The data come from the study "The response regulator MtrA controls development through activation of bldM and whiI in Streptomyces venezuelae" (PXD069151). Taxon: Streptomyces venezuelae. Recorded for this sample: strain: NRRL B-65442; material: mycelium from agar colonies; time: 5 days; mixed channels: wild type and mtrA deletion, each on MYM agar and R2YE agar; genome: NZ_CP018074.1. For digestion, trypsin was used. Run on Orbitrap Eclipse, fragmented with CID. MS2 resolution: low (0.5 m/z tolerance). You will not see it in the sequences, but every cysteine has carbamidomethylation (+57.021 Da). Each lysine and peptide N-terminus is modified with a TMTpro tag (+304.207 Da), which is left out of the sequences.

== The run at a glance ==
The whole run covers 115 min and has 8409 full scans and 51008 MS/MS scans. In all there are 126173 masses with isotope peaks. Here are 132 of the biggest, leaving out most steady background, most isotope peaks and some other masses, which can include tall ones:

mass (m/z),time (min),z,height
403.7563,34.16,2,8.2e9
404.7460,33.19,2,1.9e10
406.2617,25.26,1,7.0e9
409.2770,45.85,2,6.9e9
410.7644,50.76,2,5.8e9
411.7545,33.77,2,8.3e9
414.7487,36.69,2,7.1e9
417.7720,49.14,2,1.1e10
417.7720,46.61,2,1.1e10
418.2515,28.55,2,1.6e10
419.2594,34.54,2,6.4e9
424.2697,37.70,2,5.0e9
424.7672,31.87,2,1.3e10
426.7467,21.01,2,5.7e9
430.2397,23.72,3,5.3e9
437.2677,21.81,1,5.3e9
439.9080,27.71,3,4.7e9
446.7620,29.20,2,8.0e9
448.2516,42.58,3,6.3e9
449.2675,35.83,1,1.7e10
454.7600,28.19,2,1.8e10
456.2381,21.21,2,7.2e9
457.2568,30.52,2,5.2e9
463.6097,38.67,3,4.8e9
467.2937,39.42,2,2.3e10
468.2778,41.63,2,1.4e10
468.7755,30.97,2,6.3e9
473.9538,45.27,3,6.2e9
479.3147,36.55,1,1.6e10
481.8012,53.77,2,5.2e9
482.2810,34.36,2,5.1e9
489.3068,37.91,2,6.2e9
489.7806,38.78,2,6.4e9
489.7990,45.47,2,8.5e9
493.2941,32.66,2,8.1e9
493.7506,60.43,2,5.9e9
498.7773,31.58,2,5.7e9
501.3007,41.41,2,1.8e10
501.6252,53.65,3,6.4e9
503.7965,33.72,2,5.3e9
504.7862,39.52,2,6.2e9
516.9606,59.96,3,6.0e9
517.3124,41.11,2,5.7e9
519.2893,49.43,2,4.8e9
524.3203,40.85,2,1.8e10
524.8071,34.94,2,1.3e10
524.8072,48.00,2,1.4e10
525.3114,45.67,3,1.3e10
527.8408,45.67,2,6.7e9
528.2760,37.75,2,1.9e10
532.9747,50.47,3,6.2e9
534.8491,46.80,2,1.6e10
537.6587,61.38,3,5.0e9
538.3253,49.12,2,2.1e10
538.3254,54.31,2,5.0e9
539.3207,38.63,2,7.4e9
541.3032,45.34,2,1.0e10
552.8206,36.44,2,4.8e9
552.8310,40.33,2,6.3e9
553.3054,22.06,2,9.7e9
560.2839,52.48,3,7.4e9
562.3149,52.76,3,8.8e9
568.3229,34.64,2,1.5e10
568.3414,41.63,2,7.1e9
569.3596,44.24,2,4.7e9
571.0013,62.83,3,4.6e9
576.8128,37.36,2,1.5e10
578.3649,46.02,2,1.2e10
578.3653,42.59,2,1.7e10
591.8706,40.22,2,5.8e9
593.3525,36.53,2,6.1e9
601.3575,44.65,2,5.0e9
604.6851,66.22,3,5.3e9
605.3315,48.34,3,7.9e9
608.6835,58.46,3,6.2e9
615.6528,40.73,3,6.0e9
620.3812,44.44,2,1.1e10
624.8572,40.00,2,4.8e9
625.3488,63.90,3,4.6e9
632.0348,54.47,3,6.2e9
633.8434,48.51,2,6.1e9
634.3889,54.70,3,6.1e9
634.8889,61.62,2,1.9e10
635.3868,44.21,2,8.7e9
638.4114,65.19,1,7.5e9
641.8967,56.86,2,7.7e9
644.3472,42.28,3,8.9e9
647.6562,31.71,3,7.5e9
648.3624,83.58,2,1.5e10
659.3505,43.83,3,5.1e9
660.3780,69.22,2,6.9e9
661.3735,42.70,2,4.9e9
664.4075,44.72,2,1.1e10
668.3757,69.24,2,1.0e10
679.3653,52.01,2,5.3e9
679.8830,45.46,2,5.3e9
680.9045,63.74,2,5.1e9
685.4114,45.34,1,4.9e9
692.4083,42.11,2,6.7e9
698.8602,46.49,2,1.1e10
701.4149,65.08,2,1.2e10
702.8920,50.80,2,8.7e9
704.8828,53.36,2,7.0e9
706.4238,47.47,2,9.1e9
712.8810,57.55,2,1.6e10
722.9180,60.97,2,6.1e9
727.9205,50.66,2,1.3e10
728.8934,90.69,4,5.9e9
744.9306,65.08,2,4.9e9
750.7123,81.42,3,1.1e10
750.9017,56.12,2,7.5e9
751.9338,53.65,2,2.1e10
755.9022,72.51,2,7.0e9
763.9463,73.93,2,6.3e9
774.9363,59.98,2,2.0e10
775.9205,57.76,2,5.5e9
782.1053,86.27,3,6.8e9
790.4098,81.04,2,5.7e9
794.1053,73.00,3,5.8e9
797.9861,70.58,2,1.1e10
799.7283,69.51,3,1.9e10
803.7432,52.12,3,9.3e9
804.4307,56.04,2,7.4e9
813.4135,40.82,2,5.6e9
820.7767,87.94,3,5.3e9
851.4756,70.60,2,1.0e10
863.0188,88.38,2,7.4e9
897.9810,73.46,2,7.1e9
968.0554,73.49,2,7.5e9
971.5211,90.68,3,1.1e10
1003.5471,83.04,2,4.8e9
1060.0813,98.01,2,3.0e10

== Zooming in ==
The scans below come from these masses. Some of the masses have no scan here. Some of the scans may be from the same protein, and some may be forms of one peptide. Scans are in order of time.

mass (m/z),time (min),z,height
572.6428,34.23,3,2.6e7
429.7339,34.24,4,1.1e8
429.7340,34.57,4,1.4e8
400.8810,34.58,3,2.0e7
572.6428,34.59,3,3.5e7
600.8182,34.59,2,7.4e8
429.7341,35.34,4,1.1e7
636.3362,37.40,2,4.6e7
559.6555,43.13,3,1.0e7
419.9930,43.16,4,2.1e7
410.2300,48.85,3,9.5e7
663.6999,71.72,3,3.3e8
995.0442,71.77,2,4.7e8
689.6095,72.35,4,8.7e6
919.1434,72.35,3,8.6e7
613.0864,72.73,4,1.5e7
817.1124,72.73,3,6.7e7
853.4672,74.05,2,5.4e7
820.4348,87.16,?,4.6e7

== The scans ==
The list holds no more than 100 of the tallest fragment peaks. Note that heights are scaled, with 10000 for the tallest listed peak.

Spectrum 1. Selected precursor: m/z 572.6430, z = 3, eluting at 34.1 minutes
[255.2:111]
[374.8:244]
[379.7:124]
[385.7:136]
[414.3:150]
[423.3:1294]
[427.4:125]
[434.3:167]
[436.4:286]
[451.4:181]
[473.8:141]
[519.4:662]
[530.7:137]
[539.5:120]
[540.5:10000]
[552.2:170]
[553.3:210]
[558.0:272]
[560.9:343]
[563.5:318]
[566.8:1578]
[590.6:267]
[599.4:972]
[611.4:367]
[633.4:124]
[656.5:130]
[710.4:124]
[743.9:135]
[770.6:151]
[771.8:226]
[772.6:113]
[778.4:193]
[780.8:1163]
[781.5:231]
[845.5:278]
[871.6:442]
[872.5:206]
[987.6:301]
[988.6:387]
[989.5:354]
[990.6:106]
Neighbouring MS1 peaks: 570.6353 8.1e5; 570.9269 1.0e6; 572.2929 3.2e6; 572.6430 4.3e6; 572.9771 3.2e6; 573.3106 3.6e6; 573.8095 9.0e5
Fragment matches:
611.4,y2
374.8,y3++
845.5,y4
423.3,y4++
599.4,y7++
519.4,b2
871.6,b5
436.4,b5++
553.3,b7++
566.8,precursor-H2O+++
872.5,b5 M+1
Proposed peptide: VDHNTPHCK
Match probability: 99%

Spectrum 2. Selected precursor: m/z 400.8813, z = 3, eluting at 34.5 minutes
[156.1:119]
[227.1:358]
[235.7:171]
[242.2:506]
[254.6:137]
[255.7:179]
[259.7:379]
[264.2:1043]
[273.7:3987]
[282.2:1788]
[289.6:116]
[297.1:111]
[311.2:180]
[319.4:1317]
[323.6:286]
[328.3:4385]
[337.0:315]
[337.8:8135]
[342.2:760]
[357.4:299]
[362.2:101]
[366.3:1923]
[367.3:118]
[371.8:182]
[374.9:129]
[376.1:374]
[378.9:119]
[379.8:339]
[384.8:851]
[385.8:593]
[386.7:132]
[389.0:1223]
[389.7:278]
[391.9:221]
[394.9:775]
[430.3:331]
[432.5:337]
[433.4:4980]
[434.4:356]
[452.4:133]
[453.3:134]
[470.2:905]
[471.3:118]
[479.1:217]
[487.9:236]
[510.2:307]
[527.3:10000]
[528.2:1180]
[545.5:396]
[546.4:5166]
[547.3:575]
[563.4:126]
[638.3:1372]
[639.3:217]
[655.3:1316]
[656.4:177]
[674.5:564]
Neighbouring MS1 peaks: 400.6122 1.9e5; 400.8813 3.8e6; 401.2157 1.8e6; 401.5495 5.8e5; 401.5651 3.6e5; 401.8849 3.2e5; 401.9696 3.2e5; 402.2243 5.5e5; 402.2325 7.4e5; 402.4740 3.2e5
Fragment matches:
342.2,y3
470.2,y4
527.3,y5
264.2,y5++
655.3,y6
328.3,y6++
384.8,y7++
433.4,b2
546.4,b3
273.7,b3++
674.5,b4
337.8,b4++
366.3,b5++
430.3,b6++
487.9,b7++
510.2,y5-NH3
638.3,y6-NH3
319.4,y6-H2O++
434.4,b2 M+1
471.3,y4 M+1
528.2,y5 M+1
547.3,b3 M+1
639.3,y6-NH3 M+1
656.4,y6 M+1
Proposed peptide: GALQGQDAH
Match probability: 99%

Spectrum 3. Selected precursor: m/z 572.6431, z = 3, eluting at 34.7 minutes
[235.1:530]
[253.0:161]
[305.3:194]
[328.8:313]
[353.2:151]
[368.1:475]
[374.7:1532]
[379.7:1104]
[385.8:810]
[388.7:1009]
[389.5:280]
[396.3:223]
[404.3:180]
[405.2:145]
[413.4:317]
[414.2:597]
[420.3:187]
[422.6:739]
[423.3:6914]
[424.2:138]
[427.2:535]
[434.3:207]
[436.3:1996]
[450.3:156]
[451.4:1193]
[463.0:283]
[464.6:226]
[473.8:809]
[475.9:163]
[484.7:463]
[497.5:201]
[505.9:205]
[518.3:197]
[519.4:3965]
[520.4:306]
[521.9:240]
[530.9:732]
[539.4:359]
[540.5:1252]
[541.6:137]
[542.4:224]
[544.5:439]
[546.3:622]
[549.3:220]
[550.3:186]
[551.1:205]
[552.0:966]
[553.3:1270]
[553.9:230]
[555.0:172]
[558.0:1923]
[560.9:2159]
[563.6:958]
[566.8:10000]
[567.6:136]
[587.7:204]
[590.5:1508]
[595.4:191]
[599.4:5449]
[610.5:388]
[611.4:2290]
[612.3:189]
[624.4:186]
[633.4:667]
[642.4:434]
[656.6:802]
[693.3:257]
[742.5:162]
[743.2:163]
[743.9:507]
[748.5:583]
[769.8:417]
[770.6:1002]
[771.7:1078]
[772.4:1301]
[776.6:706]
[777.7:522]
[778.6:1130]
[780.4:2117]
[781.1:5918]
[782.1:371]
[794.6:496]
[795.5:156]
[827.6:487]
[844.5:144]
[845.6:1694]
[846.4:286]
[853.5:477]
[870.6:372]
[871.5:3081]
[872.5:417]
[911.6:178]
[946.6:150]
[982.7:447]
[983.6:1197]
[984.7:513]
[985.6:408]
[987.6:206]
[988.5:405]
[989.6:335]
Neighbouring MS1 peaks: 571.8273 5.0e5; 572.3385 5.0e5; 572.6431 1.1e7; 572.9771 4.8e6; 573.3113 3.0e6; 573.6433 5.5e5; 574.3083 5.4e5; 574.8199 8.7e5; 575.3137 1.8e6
The same precursor as scan 1. Shared peaks include that scan's b5, b5++, b7++, y2, y3++, y4, y4++ and y7++.
Fragment matches:
451.4,y1
611.4,y2
748.5,y3
374.7,y3++
845.6,y4
423.3,y4++
946.6,y5
473.8,y5++
530.9,y6++
599.4,y7++
519.4,b2
770.6,b4
385.8,b4++
871.5,b5
436.3,b5++
553.3,b7++
633.4,b8++
590.5,y7-H2O++
566.8,precursor-H2O+++
520.4,b2 M+1
612.3,y2 M+1
872.5,b5 M+1
Proposed peptide: VDHNTPHCK
Match probability: 99%

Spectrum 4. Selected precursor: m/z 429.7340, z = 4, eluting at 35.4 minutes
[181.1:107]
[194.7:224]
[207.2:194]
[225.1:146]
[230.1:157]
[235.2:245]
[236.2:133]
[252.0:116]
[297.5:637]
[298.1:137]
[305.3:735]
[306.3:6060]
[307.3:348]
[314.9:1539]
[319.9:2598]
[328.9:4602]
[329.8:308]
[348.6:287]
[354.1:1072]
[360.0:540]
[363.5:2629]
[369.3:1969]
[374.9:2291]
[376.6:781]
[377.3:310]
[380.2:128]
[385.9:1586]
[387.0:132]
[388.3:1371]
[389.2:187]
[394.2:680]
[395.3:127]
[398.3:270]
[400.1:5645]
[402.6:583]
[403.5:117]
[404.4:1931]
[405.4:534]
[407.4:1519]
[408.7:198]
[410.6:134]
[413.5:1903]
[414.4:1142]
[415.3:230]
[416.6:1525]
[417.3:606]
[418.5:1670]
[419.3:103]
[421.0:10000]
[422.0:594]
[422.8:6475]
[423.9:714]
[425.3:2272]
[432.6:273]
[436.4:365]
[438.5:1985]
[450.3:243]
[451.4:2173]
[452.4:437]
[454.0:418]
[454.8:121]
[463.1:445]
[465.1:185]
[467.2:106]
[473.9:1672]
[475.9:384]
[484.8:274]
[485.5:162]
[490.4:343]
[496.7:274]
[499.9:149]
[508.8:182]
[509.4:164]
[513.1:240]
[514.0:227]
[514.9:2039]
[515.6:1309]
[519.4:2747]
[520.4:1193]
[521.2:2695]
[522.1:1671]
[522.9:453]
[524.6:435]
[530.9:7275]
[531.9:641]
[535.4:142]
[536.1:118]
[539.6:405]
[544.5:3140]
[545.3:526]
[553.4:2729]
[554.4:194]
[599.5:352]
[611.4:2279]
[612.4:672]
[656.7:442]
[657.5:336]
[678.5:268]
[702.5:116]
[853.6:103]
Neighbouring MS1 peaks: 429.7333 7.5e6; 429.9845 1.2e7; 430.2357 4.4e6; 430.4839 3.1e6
Same neutral mass as scan 1, at another charge. Recurring here: scan 1's b2, b5++, b7++, y2, y3++ and y7++.
Fragment matches:
451.4,y1
611.4,y2
306.3,y2++
374.9,y3++
473.9,y5++
530.9,y6++
599.5,y7++
400.1,y7+++
438.5,y8+++
404.4,b1
519.4,b2
328.9,b3++
385.9,b4++
436.4,b5++
484.8,b6++
553.4,b7++
422.8,b8+++
544.5,b7-H2O++
425.3,precursor-H2O++++
405.4,b1 M+1
452.4,y1 M+1
520.4,b2 M+1
612.4,y2 M+1
Proposed peptide: VDHNTPHCK
Match probability: 99%

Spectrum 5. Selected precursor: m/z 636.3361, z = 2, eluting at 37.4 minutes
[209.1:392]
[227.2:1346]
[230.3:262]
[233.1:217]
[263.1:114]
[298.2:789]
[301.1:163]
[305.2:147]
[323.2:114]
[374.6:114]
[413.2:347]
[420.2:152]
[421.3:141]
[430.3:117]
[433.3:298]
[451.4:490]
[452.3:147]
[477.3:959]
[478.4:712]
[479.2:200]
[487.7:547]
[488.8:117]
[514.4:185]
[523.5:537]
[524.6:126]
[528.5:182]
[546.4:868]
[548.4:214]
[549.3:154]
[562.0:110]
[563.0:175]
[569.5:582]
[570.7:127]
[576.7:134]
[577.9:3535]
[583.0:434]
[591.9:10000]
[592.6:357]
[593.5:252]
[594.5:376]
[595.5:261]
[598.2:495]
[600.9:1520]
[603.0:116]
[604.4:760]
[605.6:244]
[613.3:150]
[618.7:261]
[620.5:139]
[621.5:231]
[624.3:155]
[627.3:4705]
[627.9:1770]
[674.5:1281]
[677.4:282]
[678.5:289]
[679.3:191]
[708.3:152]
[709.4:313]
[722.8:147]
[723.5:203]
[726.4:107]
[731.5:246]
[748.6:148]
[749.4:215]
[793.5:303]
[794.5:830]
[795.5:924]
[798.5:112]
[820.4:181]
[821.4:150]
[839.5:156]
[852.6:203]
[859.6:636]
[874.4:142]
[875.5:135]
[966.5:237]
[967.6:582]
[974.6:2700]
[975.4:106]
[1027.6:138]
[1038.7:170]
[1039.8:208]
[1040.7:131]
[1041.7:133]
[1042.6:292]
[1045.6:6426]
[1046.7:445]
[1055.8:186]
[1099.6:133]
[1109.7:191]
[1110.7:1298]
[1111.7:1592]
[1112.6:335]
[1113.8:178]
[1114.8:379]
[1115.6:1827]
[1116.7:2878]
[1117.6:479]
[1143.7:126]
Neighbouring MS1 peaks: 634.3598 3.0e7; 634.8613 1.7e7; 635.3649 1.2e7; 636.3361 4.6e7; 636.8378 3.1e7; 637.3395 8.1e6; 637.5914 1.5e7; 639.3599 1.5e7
Relative to scan 2, the neutral mass is about 71.04 Da heavier. Recurring here: scan 2's b2, b3 and b4. Moved by the same mass: scan 2's y3 to 413.2 (y4 here).
Fragment matches:
227.2,y2
298.2,y3
413.2,y4
433.3,b2
546.4,b3
674.5,b4
731.5,b5
859.6,b6
974.6,b7
1045.6,b8
591.9,b9++
209.1,y2-H2O
709.4,y7-NH3
627.3,precursor-H2O++
975.4,b7 M+1
1046.7,b8 M+1
Proposed peptide: GALQGQDAHA
Match probability: 99%

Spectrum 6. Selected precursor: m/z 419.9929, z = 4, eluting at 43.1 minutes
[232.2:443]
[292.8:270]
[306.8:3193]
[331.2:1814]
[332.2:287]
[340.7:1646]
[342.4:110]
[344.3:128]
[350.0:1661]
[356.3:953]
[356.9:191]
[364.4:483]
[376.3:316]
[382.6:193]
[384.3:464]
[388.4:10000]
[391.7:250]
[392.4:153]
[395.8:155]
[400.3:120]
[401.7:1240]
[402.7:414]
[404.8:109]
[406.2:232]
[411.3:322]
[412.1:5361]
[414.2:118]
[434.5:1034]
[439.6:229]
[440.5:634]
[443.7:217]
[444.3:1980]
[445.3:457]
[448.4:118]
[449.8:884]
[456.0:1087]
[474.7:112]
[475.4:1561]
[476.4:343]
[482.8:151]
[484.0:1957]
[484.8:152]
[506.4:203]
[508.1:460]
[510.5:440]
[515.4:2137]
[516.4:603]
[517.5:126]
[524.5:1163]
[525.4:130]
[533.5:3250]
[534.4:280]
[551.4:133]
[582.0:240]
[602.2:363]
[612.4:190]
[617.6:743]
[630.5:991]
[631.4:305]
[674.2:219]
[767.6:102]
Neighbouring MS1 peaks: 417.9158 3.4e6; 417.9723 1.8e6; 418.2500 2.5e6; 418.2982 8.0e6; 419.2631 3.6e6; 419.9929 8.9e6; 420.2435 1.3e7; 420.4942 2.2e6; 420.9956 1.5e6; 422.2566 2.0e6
Fragment matches:
232.2,y2
331.2,y3
444.3,y4
515.4,y5
630.5,y6
384.3,y7++
484.0,y9++
533.5,y10++
401.7,y11+++
376.3,b1
475.4,b2
306.8,b3++
456.0,b6++
524.5,b7++
350.0,b7+++
582.0,b8++
388.4,b8+++
617.6,b9++
412.1,b9+++
449.8,b10+++
356.3,b4++ or y10+++
445.3,y4 M+1
476.4,b2 M+1
516.4,y5 M+1
631.4,y6 M+1
Proposed peptide: AVHVAQHN(deam)ALVGR
Match probability: 98%

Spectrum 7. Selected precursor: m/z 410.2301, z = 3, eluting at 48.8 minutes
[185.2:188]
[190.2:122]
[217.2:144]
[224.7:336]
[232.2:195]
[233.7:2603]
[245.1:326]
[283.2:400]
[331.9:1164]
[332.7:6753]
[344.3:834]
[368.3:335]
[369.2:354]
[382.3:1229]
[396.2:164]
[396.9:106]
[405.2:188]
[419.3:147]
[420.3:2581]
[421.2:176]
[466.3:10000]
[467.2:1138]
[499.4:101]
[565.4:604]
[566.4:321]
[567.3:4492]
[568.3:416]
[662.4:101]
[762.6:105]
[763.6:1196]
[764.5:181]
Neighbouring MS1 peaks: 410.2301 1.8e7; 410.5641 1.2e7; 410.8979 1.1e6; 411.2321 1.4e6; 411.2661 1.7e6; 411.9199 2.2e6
Fragment matches:
369.2,y3
466.3,y4
233.7,y4++
565.4,y5
283.2,y5++
662.4,y6
331.9,y6++
420.3,b1
567.3,b2
332.7,b3++
763.6,b4
382.3,b4++
224.7,y4-H2O++
421.2,b1 M+1
467.2,y4 M+1
568.3,b2 M+1
764.5,b4 M+1
Proposed peptide: DFPVPHGR
Match probability: 99%

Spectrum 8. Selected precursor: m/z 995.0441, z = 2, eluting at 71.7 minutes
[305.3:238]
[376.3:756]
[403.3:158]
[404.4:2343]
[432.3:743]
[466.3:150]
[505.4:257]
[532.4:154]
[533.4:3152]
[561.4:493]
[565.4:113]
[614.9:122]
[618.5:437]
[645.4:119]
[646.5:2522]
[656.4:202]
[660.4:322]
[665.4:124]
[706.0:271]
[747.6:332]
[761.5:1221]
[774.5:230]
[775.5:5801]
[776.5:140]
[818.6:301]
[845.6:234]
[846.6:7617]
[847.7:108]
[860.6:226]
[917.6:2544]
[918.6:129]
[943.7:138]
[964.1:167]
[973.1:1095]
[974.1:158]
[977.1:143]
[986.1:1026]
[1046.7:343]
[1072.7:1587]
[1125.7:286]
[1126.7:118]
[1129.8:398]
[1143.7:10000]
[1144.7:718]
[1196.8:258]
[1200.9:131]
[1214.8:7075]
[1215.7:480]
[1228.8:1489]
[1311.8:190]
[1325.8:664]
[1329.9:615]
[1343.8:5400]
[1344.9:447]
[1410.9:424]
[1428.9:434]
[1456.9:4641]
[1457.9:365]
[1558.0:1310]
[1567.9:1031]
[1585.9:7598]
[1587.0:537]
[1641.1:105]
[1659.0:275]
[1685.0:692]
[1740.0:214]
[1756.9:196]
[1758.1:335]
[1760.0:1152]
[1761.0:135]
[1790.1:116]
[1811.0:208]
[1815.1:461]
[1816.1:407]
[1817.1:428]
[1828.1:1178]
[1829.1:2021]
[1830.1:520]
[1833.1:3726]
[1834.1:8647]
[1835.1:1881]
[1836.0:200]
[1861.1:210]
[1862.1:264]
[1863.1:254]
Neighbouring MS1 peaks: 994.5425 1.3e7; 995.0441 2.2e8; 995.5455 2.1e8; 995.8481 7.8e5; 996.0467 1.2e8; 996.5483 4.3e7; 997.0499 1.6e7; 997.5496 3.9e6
Fragment matches:
432.3,y4
561.4,y5
660.4,y6
761.5,y7
860.6,y8
917.6,y9
1046.7,y10
1143.7,y11
1214.8,y12
1343.8,y13
1456.9,y14
1585.9,y15
404.4,b1
533.4,b2
646.5,b3
775.5,b4
846.6,b5
1072.7,b7
1129.8,b8
1228.8,b9
1329.9,b10
1428.9,b11
1558.0,b12
1659.0,b13
1758.1,b14
1815.1,b15
1125.7,y11-H2O
1196.8,y12-H2O
1325.8,y13-H2O
1567.9,y15-H2O
1311.8,b10-H2O
1410.9,b11-H2O
1740.0,b14-H2O
376.3,a1
505.4,a2
618.5,a3
747.6,a4
818.6,a5
986.1,precursor-H2O++
776.5,b4 M+1
847.7,b5 M+1
918.6,y9 M+1
1144.7,y11 M+1
1215.7,y12 M+1
1344.9,y13 M+1
1457.9,y14 M+1
1587.0,y15 M+1
1816.1,b15 M+1
Proposed peptide: VEIEAPEGVTVETVGR
Match probability: 99%

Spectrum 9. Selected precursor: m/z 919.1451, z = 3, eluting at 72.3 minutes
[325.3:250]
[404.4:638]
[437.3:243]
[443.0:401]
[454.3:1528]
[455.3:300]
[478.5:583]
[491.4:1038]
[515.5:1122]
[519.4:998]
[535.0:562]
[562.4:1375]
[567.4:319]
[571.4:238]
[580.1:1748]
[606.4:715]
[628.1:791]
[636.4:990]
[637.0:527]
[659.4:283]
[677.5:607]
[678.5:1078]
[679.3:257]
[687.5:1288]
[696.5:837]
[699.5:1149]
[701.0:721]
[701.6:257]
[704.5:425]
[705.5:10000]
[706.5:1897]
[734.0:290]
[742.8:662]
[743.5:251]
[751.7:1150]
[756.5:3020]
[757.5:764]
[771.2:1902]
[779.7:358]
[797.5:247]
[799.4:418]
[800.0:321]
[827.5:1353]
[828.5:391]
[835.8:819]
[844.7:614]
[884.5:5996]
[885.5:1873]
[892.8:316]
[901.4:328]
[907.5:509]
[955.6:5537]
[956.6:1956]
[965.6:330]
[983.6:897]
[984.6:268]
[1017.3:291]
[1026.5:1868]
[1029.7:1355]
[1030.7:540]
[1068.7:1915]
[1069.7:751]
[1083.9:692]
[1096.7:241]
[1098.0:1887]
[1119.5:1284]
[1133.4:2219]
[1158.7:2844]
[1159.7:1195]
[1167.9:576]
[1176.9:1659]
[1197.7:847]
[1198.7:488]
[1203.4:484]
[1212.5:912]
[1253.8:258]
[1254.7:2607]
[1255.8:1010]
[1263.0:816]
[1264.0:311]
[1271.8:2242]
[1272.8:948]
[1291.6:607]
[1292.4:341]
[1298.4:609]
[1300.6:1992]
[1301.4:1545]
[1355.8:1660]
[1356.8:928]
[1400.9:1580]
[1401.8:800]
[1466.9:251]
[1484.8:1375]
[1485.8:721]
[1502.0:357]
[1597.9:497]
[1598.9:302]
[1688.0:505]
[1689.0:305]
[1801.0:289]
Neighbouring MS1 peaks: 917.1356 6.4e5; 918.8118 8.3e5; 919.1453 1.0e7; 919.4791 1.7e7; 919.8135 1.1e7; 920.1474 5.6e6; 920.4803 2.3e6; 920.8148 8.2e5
Fragment matches:
491.4,y5
562.4,y6
699.5,y7
756.5,y8
827.5,y9
884.5,y10
443.0,y10++
955.6,y11
478.5,y11++
1068.7,y12
535.0,y12++
1197.7,y13
1254.7,y14
628.1,y14++
1355.8,y15
678.5,y15++
1484.8,y16
1597.9,y17
799.4,y17++
1026.5,y21++
1119.5,y23++
519.4,b2
606.4,b3
705.5,b4
1029.7,b7
515.5,b7++
1158.7,b8
580.1,b8++
1271.8,b9
1400.9,b10
1502.0,b11
751.7,b11++
1688.0,b13
844.7,b13++
1801.0,b14
1098.0,b19++
1133.4,b20++
1212.5,b22++
1263.0,b23++
734.0,y16-H2O++
687.5,b4-H2O
771.2,b12-H2O++
835.8,b13-H2O++
677.5,a4
1176.9,b21++ or y24++
706.5,b4 M+1
757.5,y8 M+1
828.5,y9 M+1
885.5,y10 M+1
956.6,y11 M+1
1030.7,b7 M+1
1069.7,y12 M+1
1159.7,b8 M+1
1198.7,y13 M+1
1255.8,y14 M+1
1272.8,b9 M+1
1356.8,y15 M+1
1401.8,b10 M+1
1485.8,y16 M+1
1598.9,y17 M+1
1689.0,b13 M+1
Proposed peptide: VDSVPNLEIETGEIAGAGHASATGR
Match probability: 99%

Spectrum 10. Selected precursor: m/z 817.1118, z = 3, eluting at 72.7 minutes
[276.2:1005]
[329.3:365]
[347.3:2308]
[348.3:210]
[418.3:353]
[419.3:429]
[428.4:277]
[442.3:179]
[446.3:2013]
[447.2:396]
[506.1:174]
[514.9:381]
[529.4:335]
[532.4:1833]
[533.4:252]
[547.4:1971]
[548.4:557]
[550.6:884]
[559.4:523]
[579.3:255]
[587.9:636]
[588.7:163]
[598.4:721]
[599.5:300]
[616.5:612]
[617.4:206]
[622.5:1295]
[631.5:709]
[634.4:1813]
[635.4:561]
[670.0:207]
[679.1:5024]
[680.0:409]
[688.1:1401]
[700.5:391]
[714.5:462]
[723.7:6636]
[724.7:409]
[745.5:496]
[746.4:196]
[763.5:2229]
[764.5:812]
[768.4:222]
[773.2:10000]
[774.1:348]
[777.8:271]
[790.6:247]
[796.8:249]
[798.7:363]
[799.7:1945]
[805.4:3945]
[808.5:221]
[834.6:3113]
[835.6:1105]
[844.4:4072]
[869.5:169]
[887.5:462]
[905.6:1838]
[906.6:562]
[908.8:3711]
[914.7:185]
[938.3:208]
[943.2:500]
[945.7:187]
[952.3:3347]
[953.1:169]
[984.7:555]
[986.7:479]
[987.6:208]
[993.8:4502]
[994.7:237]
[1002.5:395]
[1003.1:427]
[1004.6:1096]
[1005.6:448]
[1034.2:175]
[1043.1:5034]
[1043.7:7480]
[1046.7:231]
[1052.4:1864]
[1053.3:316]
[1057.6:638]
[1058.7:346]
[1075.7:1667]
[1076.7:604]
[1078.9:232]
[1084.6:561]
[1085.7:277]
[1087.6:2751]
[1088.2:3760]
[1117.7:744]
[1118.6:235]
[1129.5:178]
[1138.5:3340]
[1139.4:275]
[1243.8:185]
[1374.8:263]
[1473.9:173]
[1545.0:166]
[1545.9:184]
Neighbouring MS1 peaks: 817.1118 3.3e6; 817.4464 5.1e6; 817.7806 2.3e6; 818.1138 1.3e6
Fragment matches:
276.2,y2
347.3,y3
446.3,y4
547.4,y5
634.4,y6
763.5,y7
834.6,y8
905.6,y9
1004.6,y10
1075.7,y11
419.3,b1
532.4,b2
700.5,b4
945.7,b7
1046.7,b8
1117.7,b9
631.5,b11++
1374.8,b12
688.1,b12++
723.7,b13++
1545.0,b14
773.2,b14++
844.4,b16++
908.8,b17++
952.3,b18++
1052.4,b20++
1087.6,b21++
1138.5,b22++
329.3,y3-H2O
428.4,y4-H2O
616.5,y6-H2O
745.5,y7-H2O
887.5,y9-H2O
986.7,y10-H2O
1057.6,y11-H2O
622.5,b11-H2O++
679.1,b12-H2O++
714.5,b13-H2O++
799.7,b15-H2O++
993.8,b19-H2O++
1043.1,b20-H2O++
447.2,y4 M+1
533.4,b2 M+1
548.4,y5 M+1
635.4,y6 M+1
746.4,y7-H2O M+1
764.5,y7 M+1
835.6,y8 M+1
906.6,y9 M+1
1005.6,y10 M+1
1076.7,y11 M+1
1118.6,b9 M+1
1545.9,b14 M+1
Proposed peptide: NIPAGSTTAGSIAVAAESTVATR
Match probability: 99%

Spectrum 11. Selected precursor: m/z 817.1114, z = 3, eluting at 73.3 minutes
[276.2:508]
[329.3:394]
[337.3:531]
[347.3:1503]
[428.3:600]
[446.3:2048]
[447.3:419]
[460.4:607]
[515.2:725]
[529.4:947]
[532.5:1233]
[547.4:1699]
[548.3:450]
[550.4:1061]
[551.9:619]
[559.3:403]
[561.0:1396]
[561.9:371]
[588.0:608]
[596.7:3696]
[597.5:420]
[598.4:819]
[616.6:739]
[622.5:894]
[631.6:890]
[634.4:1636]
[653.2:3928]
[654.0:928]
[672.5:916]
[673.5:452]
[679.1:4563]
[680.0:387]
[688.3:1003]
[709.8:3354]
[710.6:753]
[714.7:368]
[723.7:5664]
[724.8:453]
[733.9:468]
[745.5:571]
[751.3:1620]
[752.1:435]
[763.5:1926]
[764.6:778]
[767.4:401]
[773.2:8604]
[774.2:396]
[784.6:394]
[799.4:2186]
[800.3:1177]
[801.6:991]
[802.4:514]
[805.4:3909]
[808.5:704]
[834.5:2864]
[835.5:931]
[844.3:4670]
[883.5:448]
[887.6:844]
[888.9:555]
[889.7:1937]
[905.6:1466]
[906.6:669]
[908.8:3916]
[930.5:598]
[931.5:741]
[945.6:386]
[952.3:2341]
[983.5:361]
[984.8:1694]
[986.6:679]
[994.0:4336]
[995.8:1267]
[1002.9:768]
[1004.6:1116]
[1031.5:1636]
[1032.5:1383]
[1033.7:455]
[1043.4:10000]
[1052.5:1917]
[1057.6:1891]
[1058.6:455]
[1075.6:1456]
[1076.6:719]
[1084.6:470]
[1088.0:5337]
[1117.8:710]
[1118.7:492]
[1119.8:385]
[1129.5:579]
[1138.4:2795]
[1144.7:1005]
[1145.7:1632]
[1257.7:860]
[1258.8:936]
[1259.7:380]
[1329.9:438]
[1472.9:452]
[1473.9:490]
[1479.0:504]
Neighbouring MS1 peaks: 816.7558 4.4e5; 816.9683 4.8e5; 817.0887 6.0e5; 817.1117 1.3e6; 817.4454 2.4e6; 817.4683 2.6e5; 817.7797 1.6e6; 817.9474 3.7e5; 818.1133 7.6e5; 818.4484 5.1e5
Same precursor as scan 10. The peaks in common include scan 10's y4, y5, y6, y7, y8, y9, y10 and y11.
Fragment matches:
276.2,y2
347.3,y3
446.3,y4
547.4,y5
634.4,y6
763.5,y7
834.5,y8
905.6,y9
1004.6,y10
1075.6,y11
532.5,b2
945.6,b7
1117.8,b9
631.6,b11++
688.3,b12++
723.7,b13++
773.2,b14++
844.3,b16++
908.8,b17++
952.3,b18++
1052.5,b20++
1088.0,b21++
1138.4,b22++
329.3,y3-H2O
428.3,y4-H2O
745.5,y7-H2O
887.6,y9-H2O
986.6,y10-H2O
1257.7,y13-H2O
1258.8,y13-NH3
622.5,b11-H2O++
679.1,b12-H2O++
799.4,b15-H2O++
1043.4,b20-H2O++
672.5,a4
529.4,y5-H2O or y11-H2O++
447.3,y4 M+1
548.3,y5 M+1
764.6,y7 M+1
835.5,y8 M+1
906.6,y9 M+1
1076.6,y11 M+1
1118.7,b9 M+1
1259.7,y13-NH3 M+1
Proposed peptide: NIPAGSTTAGSIAVAAESTVATR
Match probability: 99%

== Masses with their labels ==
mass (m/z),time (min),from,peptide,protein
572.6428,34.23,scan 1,VDHNTPHCK,sufD
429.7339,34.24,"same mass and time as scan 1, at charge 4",VDHNTPHCK,sufD
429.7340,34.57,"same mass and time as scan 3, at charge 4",VDHNTPHCK,sufD
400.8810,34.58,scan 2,GALQGQDAH,sufD
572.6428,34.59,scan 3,VDHNTPHCK,sufD
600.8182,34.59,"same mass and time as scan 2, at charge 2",GALQGQDAH,sufD
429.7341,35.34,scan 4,VDHNTPHCK,sufD
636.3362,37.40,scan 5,GALQGQDAHA,sufD
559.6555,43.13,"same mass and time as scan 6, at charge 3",AVHVAQHN(deam)ALVGR,sufD
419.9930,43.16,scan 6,AVHVAQHN(deam)ALVGR,sufD
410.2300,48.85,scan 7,DFPVPHGR,sufD
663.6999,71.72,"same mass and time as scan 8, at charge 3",VEIEAPEGVTVETVGR,sufD
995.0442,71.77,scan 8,VEIEAPEGVTVETVGR,sufD
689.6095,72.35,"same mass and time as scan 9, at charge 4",VDSVPNLEIETGEIAGAGHASATGR,sufD
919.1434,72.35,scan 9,VDSVPNLEIETGEIAGAGHASATGR,sufD
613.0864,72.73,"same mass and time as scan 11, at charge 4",NIPAGSTTAGSIAVAAESTVATR,sufD
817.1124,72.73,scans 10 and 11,NIPAGSTTAGSIAVAAESTVATR,sufD
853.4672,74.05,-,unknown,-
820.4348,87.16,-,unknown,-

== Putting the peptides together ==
- Scans 1, 2, 3, 4, 5, 6, 7, 8, 9, 10 and 11: 8 peptides of Fe-S cluster assembly protein SufD (sufD, A0A5P2AXJ1). These scans cover residues 6-28, 39-46, 75-90, 194-206, 257-265, 272-281 and 313-337 of its 393 residues.